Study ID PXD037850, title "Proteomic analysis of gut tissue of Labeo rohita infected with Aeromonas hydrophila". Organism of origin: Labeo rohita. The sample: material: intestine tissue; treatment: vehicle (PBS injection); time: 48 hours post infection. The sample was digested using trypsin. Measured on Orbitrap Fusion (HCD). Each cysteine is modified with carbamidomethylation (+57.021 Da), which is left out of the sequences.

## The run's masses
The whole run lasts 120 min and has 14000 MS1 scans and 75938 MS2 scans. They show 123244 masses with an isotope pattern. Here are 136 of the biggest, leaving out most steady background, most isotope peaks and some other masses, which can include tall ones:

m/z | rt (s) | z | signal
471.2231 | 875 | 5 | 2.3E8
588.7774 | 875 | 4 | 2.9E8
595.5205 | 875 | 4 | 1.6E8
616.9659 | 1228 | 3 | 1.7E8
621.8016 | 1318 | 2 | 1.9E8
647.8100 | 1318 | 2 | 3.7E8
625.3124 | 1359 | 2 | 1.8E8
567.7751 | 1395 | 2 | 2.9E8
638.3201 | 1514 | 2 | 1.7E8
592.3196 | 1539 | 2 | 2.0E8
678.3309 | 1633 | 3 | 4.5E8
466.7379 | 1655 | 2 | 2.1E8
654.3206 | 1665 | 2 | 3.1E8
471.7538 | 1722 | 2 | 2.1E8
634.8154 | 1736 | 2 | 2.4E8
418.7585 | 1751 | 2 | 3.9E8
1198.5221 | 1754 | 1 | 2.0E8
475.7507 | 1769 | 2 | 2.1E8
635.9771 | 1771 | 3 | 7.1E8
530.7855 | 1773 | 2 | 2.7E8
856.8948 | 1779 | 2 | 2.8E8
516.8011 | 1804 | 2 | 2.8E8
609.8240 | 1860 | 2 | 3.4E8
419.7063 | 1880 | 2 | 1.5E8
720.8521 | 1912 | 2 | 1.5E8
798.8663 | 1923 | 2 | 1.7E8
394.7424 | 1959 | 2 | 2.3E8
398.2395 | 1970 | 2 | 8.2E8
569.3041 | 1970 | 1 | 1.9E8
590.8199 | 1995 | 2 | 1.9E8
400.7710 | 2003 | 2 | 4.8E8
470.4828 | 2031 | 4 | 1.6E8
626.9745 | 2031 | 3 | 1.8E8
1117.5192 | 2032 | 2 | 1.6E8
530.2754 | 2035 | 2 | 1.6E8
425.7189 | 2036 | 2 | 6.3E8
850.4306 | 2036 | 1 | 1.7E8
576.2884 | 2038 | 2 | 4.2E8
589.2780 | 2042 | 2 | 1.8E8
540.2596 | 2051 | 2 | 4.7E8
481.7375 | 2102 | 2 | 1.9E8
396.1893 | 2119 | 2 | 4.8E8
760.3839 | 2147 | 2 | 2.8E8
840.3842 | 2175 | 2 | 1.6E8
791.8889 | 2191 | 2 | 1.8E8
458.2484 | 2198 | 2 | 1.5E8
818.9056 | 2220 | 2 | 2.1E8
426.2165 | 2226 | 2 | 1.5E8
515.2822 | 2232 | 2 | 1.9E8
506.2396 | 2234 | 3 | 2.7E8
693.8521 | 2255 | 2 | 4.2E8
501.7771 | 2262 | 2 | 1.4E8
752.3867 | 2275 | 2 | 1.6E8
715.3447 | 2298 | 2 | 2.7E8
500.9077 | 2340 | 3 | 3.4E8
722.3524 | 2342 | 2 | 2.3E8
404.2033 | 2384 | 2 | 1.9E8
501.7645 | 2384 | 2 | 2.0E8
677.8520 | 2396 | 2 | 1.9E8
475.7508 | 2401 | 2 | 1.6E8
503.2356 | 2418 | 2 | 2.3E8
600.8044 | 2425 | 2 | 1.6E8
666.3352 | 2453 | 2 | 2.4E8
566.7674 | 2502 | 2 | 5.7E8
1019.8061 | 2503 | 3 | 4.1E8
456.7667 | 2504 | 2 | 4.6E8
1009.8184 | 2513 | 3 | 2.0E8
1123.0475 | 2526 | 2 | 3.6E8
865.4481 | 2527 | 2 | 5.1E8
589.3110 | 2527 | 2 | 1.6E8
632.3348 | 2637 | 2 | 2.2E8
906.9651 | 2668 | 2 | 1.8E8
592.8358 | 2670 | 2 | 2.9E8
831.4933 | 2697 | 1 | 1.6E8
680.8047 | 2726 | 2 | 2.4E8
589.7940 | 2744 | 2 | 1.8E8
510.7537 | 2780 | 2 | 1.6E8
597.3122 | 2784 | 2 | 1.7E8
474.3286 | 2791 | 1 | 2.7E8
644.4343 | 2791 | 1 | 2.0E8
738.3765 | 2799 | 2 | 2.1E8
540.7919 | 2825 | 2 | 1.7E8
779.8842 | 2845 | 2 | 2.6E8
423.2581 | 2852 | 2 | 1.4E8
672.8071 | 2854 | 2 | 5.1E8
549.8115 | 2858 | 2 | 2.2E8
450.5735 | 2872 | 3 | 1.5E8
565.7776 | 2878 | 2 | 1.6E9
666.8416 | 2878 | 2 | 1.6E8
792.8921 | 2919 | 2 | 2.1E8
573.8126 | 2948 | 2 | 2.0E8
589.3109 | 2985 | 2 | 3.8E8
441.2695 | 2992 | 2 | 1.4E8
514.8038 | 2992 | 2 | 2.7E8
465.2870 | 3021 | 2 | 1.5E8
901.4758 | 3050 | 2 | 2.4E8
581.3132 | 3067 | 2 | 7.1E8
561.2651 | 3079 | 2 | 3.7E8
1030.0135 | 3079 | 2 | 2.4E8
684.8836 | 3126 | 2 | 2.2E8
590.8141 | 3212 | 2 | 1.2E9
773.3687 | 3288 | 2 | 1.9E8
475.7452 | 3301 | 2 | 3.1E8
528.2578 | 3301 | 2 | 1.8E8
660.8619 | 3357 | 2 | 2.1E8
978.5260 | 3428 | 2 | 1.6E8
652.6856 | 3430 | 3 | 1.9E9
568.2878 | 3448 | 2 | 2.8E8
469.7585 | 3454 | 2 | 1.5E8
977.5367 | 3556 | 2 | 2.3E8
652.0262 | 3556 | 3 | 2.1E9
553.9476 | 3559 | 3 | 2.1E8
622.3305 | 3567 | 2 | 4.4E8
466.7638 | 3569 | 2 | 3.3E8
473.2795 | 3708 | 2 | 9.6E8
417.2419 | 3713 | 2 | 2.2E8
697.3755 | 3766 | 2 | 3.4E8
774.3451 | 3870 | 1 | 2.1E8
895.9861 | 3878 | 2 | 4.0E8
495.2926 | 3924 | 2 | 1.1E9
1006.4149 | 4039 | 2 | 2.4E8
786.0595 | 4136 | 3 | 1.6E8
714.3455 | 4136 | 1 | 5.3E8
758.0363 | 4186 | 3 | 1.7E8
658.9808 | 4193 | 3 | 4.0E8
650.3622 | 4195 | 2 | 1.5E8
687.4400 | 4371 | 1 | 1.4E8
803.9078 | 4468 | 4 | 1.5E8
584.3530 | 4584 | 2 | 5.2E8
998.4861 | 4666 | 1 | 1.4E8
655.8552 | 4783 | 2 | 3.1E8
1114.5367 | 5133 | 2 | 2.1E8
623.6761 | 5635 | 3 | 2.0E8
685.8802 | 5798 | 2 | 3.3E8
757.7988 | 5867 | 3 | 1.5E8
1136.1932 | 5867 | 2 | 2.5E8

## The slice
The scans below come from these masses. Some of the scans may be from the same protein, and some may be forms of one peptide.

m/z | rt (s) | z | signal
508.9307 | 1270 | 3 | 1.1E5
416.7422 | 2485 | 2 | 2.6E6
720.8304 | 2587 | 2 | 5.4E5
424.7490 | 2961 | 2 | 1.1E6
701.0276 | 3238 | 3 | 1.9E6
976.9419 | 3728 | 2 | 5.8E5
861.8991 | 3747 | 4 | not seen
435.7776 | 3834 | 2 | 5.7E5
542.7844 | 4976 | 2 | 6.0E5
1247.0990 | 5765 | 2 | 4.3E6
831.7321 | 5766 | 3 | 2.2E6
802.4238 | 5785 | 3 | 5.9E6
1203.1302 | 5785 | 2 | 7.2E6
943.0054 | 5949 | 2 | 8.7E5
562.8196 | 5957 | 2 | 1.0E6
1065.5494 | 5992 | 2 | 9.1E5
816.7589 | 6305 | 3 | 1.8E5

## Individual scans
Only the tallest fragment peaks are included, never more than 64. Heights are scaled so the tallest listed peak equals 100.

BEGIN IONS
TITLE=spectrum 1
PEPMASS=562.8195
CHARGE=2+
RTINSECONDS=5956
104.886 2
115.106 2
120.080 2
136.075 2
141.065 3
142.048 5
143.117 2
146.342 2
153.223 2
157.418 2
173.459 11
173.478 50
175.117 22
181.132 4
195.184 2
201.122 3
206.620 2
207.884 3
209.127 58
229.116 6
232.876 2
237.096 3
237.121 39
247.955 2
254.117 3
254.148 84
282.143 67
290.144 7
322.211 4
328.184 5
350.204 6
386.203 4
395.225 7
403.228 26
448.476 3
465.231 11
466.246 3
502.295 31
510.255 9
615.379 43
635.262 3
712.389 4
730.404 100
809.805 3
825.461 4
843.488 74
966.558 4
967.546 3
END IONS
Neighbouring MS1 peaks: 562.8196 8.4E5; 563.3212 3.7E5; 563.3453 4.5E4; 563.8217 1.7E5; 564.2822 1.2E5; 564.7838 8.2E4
Best candidate: no reliable match

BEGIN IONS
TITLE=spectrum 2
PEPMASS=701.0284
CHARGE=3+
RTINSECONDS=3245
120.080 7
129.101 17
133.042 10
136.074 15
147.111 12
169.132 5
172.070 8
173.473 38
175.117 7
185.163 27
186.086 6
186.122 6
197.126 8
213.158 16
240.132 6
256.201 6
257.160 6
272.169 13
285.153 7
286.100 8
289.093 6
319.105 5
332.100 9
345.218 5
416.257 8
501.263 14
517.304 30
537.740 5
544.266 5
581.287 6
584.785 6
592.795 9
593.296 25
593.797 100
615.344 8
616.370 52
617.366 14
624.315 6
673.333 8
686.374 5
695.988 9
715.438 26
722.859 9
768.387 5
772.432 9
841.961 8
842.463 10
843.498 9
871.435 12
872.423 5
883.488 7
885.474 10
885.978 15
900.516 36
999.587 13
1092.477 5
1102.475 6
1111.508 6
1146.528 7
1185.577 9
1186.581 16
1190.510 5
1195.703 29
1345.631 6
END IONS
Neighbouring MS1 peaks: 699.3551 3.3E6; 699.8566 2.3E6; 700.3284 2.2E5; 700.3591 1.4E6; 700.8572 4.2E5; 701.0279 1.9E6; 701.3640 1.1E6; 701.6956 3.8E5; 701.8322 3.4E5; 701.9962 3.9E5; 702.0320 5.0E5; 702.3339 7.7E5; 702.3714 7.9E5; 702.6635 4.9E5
Best candidate: GNCSACQKPVVGQVVTALGR
Match confidence: secure, 99%
Also possible: none in contention
Matched peaks: 133.042: immonium C(cam) | 172.070: b2 | 175.117: y1 | 285.153: internal VGQ | 319.105: internal CSA | 332.100: b3 | 345.218: y3 | 416.257: y4 | 517.304: y5 | 616.370: y6 | 715.438: y7 | 841.961: y16^2+ | 842.463: y16^2+ 13C | 843.498: y8 | 883.488: y9-17 | 885.474: y17^2+ | 885.978: y17^2+ 13C | 900.516: y9 | 999.587: y10 | 1102.475: b10 | 1195.703: y12

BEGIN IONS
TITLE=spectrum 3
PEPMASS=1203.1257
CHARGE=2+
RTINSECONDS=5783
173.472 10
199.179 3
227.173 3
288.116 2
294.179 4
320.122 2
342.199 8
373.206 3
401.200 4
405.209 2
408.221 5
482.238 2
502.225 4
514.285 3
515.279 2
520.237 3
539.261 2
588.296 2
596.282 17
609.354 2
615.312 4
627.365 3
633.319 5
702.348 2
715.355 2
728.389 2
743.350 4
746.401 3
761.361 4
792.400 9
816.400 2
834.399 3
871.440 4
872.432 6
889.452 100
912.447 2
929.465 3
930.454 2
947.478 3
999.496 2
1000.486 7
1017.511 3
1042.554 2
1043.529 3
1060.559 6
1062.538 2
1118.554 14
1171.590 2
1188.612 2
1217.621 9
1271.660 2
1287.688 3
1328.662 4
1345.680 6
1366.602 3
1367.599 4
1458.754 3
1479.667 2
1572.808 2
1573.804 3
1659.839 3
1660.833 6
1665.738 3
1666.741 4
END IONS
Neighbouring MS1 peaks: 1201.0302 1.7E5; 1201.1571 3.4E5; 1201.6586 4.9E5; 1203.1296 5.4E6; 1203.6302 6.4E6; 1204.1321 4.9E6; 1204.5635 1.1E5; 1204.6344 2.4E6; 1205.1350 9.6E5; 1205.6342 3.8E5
Best candidate: LLDFGSLSNLQVTQPPVGMNFK
Match confidence: secure, 99%
Also possible: none in contention
Matched peaks: 199.179: a2 | 227.173: b2 | 294.179: y2 | 320.122: internal DFG | 342.199: b3 | 405.209: internal FGSL | 408.221: y3 | 482.238: internal PPVGM | 539.261: y4 | 596.282: y5 | 615.312: b6-18 | 633.319: b6 | 728.389: b7-18 | 746.401: b7 | 792.400: y7 | 872.432: y8-17 | 889.452: y8 | 929.465: b9-18 | 930.454: b9-17 | 947.478: b9 | 1000.486: y9-17 | 1017.511: y9 | 1042.554: b10-18 | 1043.529: b10-17 | 1060.559: b10 | 1118.554: y10 | 1171.590: b11-17 | 1188.612: b11 | 1217.621: y11 | 1287.688: b12 | 1328.662: y12-17 | 1345.680: y12 | 1458.754: y13 | 1572.808: y14 | 1573.804: y14 13C | 1659.839: y15 | 1660.833: y15 13C
Probably co-isolated: TEGIILIGEIGGDAEENAAEYLK [z=2] - 288.116: b3 | 401.200: b4 | 514.285: b5 | 627.365: b6 | 1366.602: y13 | 1665.738: y16

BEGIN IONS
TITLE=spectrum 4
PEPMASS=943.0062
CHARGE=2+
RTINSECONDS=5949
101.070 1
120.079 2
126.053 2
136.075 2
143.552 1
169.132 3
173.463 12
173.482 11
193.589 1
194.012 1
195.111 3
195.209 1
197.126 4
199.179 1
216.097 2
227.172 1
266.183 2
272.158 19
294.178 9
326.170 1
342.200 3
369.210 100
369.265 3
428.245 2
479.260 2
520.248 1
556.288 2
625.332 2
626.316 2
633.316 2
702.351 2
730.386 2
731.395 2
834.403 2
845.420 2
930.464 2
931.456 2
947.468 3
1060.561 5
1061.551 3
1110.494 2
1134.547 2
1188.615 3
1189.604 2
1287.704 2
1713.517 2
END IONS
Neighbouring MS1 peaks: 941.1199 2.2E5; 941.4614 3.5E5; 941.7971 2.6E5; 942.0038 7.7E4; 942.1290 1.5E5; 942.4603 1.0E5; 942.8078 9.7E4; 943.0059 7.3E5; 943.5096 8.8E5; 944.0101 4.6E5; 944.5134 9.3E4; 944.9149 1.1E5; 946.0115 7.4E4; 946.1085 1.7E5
Relative to scan 3, this peptide measures about 520.24 Da lighter. The peaks in common include that scan's b2, b3, b6, b9, b10, b11 and b12. Shifted by that mass: scan 3's y7 to 272.158 (y3 here), y8 to 369.210 (y4 here).
Best candidate: LLDFGSLSNLQVTQPPVG
Match confidence: secure, 99%
Also possible: none in contention
Matched peaks: 101.070: immonium Q | 120.079: immonium F | 169.132: internal PV-28 | 195.111: internal PP | 197.126: internal PV | 199.179: a2 | 227.172: b2 | 272.158: y3 | 294.178: internal PPV | 342.200: b3 | 369.210: y4 | 428.245: internal LSNL | 633.316: b6 | 930.464: b9-17 | 947.468: b9 | 1060.561: b10 | 1188.615: b11 | 1287.704: b12

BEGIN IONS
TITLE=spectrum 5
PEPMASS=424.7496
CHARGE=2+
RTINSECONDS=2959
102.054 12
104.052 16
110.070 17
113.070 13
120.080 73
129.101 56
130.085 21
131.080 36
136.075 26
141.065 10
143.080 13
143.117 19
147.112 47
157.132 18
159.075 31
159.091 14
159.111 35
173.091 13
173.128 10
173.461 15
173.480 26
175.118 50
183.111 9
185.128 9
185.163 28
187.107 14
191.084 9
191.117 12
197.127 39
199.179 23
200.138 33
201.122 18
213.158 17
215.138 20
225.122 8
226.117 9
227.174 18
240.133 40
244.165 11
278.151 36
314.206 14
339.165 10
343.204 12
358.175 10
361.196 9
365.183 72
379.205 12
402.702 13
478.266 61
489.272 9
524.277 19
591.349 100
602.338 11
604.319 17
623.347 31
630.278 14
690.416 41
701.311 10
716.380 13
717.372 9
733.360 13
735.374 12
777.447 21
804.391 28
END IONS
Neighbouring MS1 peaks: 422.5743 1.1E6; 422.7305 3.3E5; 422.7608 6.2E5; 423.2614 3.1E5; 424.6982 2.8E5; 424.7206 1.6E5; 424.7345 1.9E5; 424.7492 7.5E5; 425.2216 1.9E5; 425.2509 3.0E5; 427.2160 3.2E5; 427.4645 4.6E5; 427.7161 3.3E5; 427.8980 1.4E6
Best candidate: ASVLLSMK
Match confidence: secure, 99%
Also possible: none in contention
Matched peaks: 104.052: immonium M | 129.101: y1-18 | 130.085: y1-17 | 131.080: a2 | 141.065: b2-18 | 147.112: y1 | 159.075: b2 | 240.133: b3-18 | 278.151: y2 | 314.206: internal LLS | 365.183: y3 | 478.266: y4 | 591.349: y5 | 690.416: y6 | 777.447: y7

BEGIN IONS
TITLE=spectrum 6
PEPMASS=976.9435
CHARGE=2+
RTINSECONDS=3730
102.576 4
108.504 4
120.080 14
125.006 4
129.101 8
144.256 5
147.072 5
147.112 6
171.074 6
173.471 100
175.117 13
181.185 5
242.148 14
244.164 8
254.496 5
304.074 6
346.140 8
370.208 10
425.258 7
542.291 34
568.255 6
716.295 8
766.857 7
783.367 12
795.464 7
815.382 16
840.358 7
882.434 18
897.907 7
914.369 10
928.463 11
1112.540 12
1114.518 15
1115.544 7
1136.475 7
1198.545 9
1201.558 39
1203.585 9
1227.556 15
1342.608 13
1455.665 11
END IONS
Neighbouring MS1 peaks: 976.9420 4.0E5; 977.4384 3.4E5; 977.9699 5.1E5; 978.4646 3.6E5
Best candidate: ESFSDSVSGELSADPNSPK
Match confidence: probable, 90%
Also possible: none in contention
Matched peaks: 120.080: immonium F | 129.101: y1-18 | 147.112: y1 | 244.164: y2 | 346.140: b3-18 | 542.291: y5 | 815.382: y8 | 928.463: y9 | 1114.518: y11 | 1201.558: y12
Probably co-isolated: LQQELDDMVVDQDHLR [z=2] - 175.117: y1 | 242.148: b2 | 370.208: b3 | 425.258: y3 | 783.367: y6 | 882.434: y7 | 1112.540: y9

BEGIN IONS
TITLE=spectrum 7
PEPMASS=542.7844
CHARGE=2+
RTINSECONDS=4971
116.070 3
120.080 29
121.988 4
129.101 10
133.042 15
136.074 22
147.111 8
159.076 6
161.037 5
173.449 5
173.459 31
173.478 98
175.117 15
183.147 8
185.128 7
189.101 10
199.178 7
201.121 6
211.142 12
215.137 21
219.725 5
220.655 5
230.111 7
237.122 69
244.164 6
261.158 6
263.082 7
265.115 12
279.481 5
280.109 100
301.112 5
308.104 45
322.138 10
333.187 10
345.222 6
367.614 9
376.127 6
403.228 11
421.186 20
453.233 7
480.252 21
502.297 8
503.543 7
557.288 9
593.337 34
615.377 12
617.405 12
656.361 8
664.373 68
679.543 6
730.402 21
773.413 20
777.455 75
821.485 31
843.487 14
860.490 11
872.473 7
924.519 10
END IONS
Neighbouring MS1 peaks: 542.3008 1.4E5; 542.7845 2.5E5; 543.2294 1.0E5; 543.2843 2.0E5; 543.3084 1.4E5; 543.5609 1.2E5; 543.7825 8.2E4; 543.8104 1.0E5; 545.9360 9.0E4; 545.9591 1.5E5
Best candidate: CFLALFASR
Match confidence: secure, 99%
Also possible: none in contention
Matched peaks: 120.080: immonium F | 133.042: a1 | 175.117: y1 | 185.128: internal LA | 261.158: internal FL | 280.109: a2 | 308.104: b2 | 333.187: y3 | 403.228: internal ALFA | 421.186: b3 | 480.252: y4 | 593.337: y5 | 664.373: y6 | 777.455: y7 | 924.519: y8
Probably co-isolated: TGAIVDVPVGEELLGR [z=3] - 159.076: b2 | 230.111: b3 | 345.222: y3 | 557.288: b6 | 773.413: y7 | 872.473: y8

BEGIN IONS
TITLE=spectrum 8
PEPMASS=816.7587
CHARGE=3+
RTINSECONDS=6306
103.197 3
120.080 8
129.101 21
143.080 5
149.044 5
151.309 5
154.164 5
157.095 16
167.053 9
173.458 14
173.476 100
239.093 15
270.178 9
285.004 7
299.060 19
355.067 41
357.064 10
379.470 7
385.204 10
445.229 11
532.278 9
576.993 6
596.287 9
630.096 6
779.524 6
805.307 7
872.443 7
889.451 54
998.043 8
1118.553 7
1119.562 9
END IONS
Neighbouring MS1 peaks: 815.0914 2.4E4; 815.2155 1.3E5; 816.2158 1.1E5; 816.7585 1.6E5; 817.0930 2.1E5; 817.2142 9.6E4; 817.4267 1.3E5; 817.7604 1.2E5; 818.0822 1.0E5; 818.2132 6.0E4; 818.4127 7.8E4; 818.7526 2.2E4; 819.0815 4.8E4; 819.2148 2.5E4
Best candidate: (+43.01)-LLDFGSLSNLQVTQPPVGMNFK
Match confidence: uncertain, 40%
Also possible: something unlisted (uncertain, 60%)
Matched peaks: 120.080: immonium F | 129.101: a1 | 157.095: b1 | 270.178: b2 | 385.204: b3 | 445.229: y8^2+ | 889.451: y8 | 1118.553: y10 | 1119.562: y10 13C

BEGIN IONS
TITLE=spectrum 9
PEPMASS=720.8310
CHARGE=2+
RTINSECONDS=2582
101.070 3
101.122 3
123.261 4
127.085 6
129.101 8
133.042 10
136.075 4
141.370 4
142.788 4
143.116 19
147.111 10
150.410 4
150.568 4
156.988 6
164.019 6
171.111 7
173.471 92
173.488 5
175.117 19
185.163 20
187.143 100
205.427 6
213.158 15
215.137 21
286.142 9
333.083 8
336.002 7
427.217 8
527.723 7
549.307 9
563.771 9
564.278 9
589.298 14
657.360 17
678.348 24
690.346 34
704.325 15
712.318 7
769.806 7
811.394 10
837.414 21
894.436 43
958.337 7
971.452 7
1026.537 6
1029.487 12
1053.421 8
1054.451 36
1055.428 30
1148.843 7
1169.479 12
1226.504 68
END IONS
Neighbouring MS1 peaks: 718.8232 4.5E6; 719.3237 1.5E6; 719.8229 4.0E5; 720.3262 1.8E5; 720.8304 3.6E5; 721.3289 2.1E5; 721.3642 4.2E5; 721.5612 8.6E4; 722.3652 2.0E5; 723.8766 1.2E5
Best candidate: TLGDCGFTNQTAR
Match confidence: secure, 99%
Also possible: none in contention
Matched peaks: 101.070: immonium Q | 133.042: immonium C(cam) | 143.116: internal LG-28 | 171.111: internal LG | 175.117: y1 | 187.143: a2 | 215.137: b2 | 333.083: internal GDC | 589.298: y5 | 690.346: y6 | 837.414: y7 | 894.436: y8 | 1169.479: y10 | 1226.504: y11

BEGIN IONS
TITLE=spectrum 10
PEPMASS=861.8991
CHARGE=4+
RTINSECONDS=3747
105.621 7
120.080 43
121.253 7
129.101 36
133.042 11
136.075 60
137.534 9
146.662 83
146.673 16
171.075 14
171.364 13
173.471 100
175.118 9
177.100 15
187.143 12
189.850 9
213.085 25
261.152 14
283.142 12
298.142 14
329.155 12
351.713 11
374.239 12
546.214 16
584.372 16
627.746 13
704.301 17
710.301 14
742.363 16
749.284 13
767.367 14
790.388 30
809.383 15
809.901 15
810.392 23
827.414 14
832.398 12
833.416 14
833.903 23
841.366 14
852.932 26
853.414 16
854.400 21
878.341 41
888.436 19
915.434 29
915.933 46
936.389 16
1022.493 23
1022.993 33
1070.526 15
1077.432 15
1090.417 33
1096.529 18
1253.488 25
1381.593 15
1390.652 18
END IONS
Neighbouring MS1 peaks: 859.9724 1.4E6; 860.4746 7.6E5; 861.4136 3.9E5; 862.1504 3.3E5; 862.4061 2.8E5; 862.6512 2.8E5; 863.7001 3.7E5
Best candidate: DGRPYCEPDYFTLYSPHCAQCNKPILNK with an M+1 precursor
Match confidence: probable, 90%
Also possible: none in contention
Matched peaks: 120.080: immonium F | 129.101: y1-18 | 133.042: immonium C(cam) | 136.075: immonium Y | 261.152: y2 | 329.155: b3 | 374.239: y3 | 584.372: y5 | 790.388: y13^2+ | 833.903: y14^2+ | 878.341: b7 | 915.434: y15^2+ | 915.933: y15^2+ 13C | 1022.493: y17^2+ | 1022.993: y17^2+ 13C | 1090.417: b9 | 1253.488: b10

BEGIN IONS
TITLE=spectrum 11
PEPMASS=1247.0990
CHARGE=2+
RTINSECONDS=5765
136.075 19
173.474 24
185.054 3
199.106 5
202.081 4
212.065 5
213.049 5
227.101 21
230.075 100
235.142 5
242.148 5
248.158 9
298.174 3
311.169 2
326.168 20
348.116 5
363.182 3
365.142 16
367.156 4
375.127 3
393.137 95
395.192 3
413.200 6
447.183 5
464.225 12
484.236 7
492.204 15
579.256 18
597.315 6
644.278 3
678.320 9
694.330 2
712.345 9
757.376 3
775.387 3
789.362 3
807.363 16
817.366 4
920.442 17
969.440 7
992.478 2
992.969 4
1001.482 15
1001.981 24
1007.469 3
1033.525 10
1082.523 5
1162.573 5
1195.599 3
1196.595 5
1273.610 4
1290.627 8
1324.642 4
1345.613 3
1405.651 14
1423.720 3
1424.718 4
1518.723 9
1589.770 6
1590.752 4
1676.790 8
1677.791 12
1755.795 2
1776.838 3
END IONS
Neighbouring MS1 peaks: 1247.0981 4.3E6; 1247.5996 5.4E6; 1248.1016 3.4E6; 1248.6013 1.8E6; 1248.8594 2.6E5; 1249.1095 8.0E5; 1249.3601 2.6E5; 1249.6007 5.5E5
Best candidate: DNYVPEVSALDQEIIEVDTDTK
Match confidence: secure, 99%
Also possible: none in contention
Matched peaks: 136.075: immonium Y | 199.106: internal PE-28 | 202.081: a2 | 212.065: b2-18 | 213.049: b2-17 | 227.101: internal PE | 230.075: b2 | 248.158: y2 | 326.168: internal VPE | 363.182: y3 | 365.142: a3 | 375.127: b3-18 | 393.137: b3 | 413.200: internal PEVS | 464.225: y4 | 484.236: internal PEVSA | 492.204: b4 | 579.256: y5 | 597.315: internal PEVSAL | 678.320: y6 | 694.330: y12-18^2+ | 789.362: y7-18 | 807.363: y7 | 817.366: b7 | 920.442: y8 | 992.478: y18-18^2+ | 992.969: y18-17^2+ | 1001.482: y18^2+ | 1001.981: y18^2+ 13C | 1033.525: y9 | 1162.573: y10 | 1273.610: y11-17 | 1290.627: y11 | 1405.651: y12 | 1518.723: y13 | 1589.770: y14 | 1676.790: y15 | 1677.791: y15 13C

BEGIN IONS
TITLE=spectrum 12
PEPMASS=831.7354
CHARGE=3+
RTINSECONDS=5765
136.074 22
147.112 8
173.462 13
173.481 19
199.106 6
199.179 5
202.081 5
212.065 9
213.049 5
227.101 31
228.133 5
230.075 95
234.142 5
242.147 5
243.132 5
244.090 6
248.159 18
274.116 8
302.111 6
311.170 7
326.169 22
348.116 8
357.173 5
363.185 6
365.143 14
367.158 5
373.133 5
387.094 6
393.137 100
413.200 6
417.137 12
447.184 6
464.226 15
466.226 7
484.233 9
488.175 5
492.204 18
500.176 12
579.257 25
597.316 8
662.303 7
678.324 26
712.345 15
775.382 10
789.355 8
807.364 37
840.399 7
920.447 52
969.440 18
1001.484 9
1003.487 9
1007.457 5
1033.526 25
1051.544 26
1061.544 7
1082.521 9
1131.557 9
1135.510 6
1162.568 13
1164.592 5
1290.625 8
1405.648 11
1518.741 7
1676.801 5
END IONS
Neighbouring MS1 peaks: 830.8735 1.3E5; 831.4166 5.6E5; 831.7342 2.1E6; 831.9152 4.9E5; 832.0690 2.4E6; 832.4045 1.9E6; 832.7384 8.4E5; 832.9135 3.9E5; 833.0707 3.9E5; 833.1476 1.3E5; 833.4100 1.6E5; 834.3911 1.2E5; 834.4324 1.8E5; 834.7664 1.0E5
Same neutral mass as scan 11, in a different charge state and at about the same time. Recurring here: that scan's y8, y9, y10, y11, y12, y13, y15 and y18^2+.
Best candidate: DNYVPEVSALDQEIIEVDTDTK
Match confidence: secure, 99%
Also possible: none in contention
Matched peaks: 136.074: immonium Y | 147.112: y1 | 199.106: internal PE-28 | 202.081: a2 | 212.065: b2-18 | 213.049: b2-17 | 227.101: internal PE | 230.075: b2 | 243.132: internal EI | 244.090: internal DQ | 248.159: y2 | 326.169: internal VPE | 357.173: internal LDQ | 363.185: y3 | 365.143: a3 | 373.133: internal DQE | 393.137: b3 | 413.200: internal PEVS | 464.226: y4 | 484.233: internal PEVSA | 492.204: b4 | 579.257: y5 | 597.316: internal PEVSAL | 678.324: y6 | 789.355: y7-18 | 807.364: y7 | 920.447: y8 | 1001.484: y18^2+ | 1033.526: y9 | 1162.568: y10 | 1290.625: y11 | 1405.648: y12 | 1518.741: y13 | 1676.801: y15

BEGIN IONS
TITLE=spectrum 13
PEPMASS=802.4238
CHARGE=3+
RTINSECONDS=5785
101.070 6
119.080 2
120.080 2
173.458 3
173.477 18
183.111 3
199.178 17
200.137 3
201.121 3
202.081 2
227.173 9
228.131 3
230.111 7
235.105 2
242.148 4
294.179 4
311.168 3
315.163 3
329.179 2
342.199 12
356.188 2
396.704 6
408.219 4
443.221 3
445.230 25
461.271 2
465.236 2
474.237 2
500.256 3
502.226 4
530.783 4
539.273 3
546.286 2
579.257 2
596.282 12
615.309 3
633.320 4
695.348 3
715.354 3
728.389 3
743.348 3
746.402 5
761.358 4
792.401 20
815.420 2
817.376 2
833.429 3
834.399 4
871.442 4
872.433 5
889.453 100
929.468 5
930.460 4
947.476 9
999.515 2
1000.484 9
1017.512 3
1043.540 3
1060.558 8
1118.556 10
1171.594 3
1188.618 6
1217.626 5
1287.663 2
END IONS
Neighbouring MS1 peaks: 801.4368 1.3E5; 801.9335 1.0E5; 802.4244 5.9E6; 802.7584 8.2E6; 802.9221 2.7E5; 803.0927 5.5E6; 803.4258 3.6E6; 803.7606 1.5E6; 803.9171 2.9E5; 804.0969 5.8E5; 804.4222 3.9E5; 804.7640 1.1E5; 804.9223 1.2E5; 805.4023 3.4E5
The same neutral mass as scan 3, in a different charge state and at about the same time. The peaks in common include that scan's y2, y3, y5, y7, y8, y9, y10 and y11.
Best candidate: LLDFGSLSNLQVTQPPVGMNFK
Match confidence: secure, 99%
Also possible: none in contention
Matched peaks: 101.070: immonium Q | 120.080: immonium F | 183.111: internal SL-18 | 199.178: a2 | 200.137: internal NL-28 | 201.121: internal SL | 202.081: internal SN | 227.173: b2 | 228.131: internal NL | 230.111: internal TQ | 242.148: internal LQ | 294.179: y2 | 311.168: internal QVT-18 | 315.163: internal LSN | 329.179: internal QVT | 342.199: b3 | 356.188: internal NLQ | 396.704: y7^2+ | 408.219: y3 | 443.221: internal SNLQ | 445.230: y8^2+ | 546.286: b5 | 579.257: y5-17 | 596.282: y5 | 615.309: b6-18 | 633.320: b6 | 695.348: y6 | 728.389: b7-18 | 746.402: b7 | 792.401: y7 | 815.420: b8-18 | 833.429: b8 | 872.433: y8-17 | 889.453: y8 | 929.468: b9-18 | 947.476: b9 | 1000.484: y9-17 | 1017.512: y9 | 1043.540: b10-17 | 1060.558: b10 | 1118.556: y10 | 1171.594: b11-17 | 1188.618: b11 | 1217.626: y11

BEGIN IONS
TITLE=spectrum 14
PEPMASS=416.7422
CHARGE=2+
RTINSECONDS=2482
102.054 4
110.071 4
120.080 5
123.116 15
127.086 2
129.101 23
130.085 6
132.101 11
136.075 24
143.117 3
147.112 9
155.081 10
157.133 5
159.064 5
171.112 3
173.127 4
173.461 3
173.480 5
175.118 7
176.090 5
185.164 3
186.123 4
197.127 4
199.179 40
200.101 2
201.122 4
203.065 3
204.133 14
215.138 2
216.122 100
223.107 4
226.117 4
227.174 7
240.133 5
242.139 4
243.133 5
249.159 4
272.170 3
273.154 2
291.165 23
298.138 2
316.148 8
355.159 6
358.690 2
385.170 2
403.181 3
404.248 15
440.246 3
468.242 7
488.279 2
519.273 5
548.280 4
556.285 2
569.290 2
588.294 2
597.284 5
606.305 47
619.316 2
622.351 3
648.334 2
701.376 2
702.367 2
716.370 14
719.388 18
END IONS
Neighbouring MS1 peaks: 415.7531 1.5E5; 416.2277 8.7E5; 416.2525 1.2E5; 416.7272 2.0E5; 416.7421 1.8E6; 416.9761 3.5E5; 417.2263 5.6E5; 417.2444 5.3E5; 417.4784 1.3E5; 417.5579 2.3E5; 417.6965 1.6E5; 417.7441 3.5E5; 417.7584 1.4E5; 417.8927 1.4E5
Best candidate: LLSDLSGK
Match confidence: secure, 99%
Also possible: none in contention
Matched peaks: 129.101: y1-18 | 130.085: y1-17 | 147.112: y1 | 186.123: y2-18 | 199.179: a2 | 204.133: y2 | 227.174: b2 | 273.154: y3-18 | 291.165: y3 | 298.138: internal LSD-18 | 316.148: internal LSD | 403.181: internal SDLS | 404.248: y4 | 519.273: y5 | 588.294: y6-18 | 606.305: y6 | 701.376: y7-18 | 702.367: y7-17 | 719.388: y7

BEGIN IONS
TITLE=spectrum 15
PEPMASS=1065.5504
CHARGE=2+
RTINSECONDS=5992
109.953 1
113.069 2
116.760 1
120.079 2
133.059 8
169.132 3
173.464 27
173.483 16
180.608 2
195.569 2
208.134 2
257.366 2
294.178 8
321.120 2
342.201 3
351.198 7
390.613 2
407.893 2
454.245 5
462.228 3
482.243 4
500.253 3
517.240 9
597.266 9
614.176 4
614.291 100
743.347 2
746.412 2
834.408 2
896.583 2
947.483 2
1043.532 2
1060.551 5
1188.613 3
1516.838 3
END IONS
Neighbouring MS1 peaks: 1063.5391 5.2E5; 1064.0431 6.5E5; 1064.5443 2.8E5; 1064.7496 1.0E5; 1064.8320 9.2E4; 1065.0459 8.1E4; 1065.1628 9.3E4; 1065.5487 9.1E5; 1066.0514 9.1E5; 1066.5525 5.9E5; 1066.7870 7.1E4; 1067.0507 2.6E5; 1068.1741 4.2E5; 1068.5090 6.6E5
Compared with scan 4, this peptide measures about 245.09 Da heavier. Shared peaks include that scan's b3, b9, b10 and b11. Shifted by that mass: scan 4's y3 to 517.240 (y5 here), y4 to 614.291 (y6 here).
Best candidate: LLDFGSLSNLQVTQPPVGMN
Match confidence: probable, 90%
Also possible: none in contention
Matched peaks: 120.079: immonium F | 133.059: y1 | 294.178: internal PPV | 321.120: y3 | 342.201: b3 | 351.198: internal PPVG | 482.243: internal PPVGM | 517.240: y5 | 597.266: y6-17 | 614.291: y6 | 746.412: b7 | 947.483: b9 | 1043.532: b10-17 | 1060.551: b10 | 1188.613: b11

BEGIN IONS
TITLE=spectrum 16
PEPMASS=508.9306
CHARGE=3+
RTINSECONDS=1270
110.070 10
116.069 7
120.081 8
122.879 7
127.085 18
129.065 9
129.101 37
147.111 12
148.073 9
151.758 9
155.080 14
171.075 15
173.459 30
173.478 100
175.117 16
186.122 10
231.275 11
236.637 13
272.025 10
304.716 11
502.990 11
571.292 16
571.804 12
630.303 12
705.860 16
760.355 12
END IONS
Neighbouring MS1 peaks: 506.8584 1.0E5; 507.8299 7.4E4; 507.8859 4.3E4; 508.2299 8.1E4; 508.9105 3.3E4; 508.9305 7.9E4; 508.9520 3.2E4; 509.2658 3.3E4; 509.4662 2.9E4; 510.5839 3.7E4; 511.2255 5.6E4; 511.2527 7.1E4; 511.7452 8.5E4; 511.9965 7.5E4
Best candidate: no peptide assigned

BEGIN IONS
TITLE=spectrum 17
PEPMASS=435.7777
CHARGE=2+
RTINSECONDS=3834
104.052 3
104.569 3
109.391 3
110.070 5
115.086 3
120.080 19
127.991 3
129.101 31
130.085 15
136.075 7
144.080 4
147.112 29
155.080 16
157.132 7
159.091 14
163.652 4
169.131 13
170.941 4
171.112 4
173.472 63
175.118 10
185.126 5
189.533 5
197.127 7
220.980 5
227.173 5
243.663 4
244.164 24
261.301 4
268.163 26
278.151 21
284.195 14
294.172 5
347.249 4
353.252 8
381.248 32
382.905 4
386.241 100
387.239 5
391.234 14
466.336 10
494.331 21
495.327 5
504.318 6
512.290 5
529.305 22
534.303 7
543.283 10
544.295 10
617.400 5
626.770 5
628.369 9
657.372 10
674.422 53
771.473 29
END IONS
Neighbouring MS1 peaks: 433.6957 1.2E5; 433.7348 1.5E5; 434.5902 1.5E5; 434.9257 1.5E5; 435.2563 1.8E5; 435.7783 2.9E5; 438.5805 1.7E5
Best candidate: VPGLLIMK
Match confidence: secure, 99%
Also possible: none in contention
Matched peaks: 104.052: immonium M | 129.101: y1-18 | 130.085: y1-17 | 147.112: y1 | 169.131: a2 | 197.127: b2 | 268.163: internal PGL | 278.151: y2 | 284.195: internal GLL | 381.248: internal PGLL | 386.241: y7^2+ | 391.234: y3 | 494.331: internal PGLLI | 504.318: y4 | 617.400: y5 | 674.422: y6 | 771.473: y7

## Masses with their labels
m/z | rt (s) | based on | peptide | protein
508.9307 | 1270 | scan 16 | unknown | -
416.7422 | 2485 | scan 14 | LLSDLSGK | Programmed cell death protein 4 (A0A498NVT8)
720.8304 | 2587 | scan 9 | TLGDCGFTNQTAR | Transforming growth factor beta-1-induced transcript 1 protein (A0ABQ8M6V9)
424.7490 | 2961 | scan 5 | ASVLLSMK | Programmed cell death protein 4 (A0A498NVT8)
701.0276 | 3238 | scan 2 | GNCSACQKPVVGQVVTALGR | Transforming growth factor beta-1-induced transcript 1 protein (A0ABQ8M6V9)
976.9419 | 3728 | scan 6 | ESFSDSVSGELSADPNSPK | Programmed cell death protein 4 (A0A498NVT8)
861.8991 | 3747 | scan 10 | DGRPYCEPDYFTLYSPHCAQCNKPILNK with an M+1 precursor | Transforming growth factor beta-1-induced transcript 1 protein (A0ABQ8M6V9)
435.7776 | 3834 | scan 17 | VPGLLIMK | Phytanoyl-CoA dioxygenase, peroxisomal (A0A498N3X7)
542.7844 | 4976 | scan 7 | CFLALFASR | Transforming growth factor beta-1-induced transcript 1 protein (A0ABQ8M6V9)
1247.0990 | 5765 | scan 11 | DNYVPEVSALDQEIIEVDTDTK | Small ribosomal subunit protein eS17 (A0A498MDL6)
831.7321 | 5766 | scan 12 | DNYVPEVSALDQEIIEVDTDTK | Small ribosomal subunit protein eS17 (A0A498MDL6)
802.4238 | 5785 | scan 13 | LLDFGSLSNLQVTQPPVGMNFK | Small ribosomal subunit protein eS17 (A0A498MDL6)
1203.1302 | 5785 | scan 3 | LLDFGSLSNLQVTQPPVGMNFK | Small ribosomal subunit protein eS17 (A0A498MDL6)
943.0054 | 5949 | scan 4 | LLDFGSLSNLQVTQPPVG | Small ribosomal subunit protein eS17 (A0A498MDL6)
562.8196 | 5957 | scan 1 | unknown | -
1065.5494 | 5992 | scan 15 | LLDFGSLSNLQVTQPPVGMN | Small ribosomal subunit protein eS17 (A0A498MDL6)
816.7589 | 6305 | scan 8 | (+43.01)-LLDFGSLSNLQVTQPPVGMNFK (only a guess) | Small ribosomal subunit protein eS17 (A0A498MDL6), if the peptide is right

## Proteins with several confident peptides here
- Scans 2, 7, 9 and 10: 4 peptides of Transforming growth factor beta-1-induced transcript 1 protein (H4Q32_016732, A0ABQ8M6V9). These scans cover residues 51-63, 333-352, 377-404 and 428-436 of its 552 residues.
- Scans 3, 4, 11, 12, 13 and 15: 4 peptides of Small ribosomal subunit protein eS17 (ROHU_026873, A0A498MDL6). These scans cover residues 82-103 and 108-129 of its 134 residues. Scan 8 may belong here too.
- Scans 5, 6 and 14: 3 peptides of Programmed cell death protein 4 (ROHU_014108, A0A498NVT8). These scans cover residues 89-107, 236-243 and 312-319 of its 492 residues.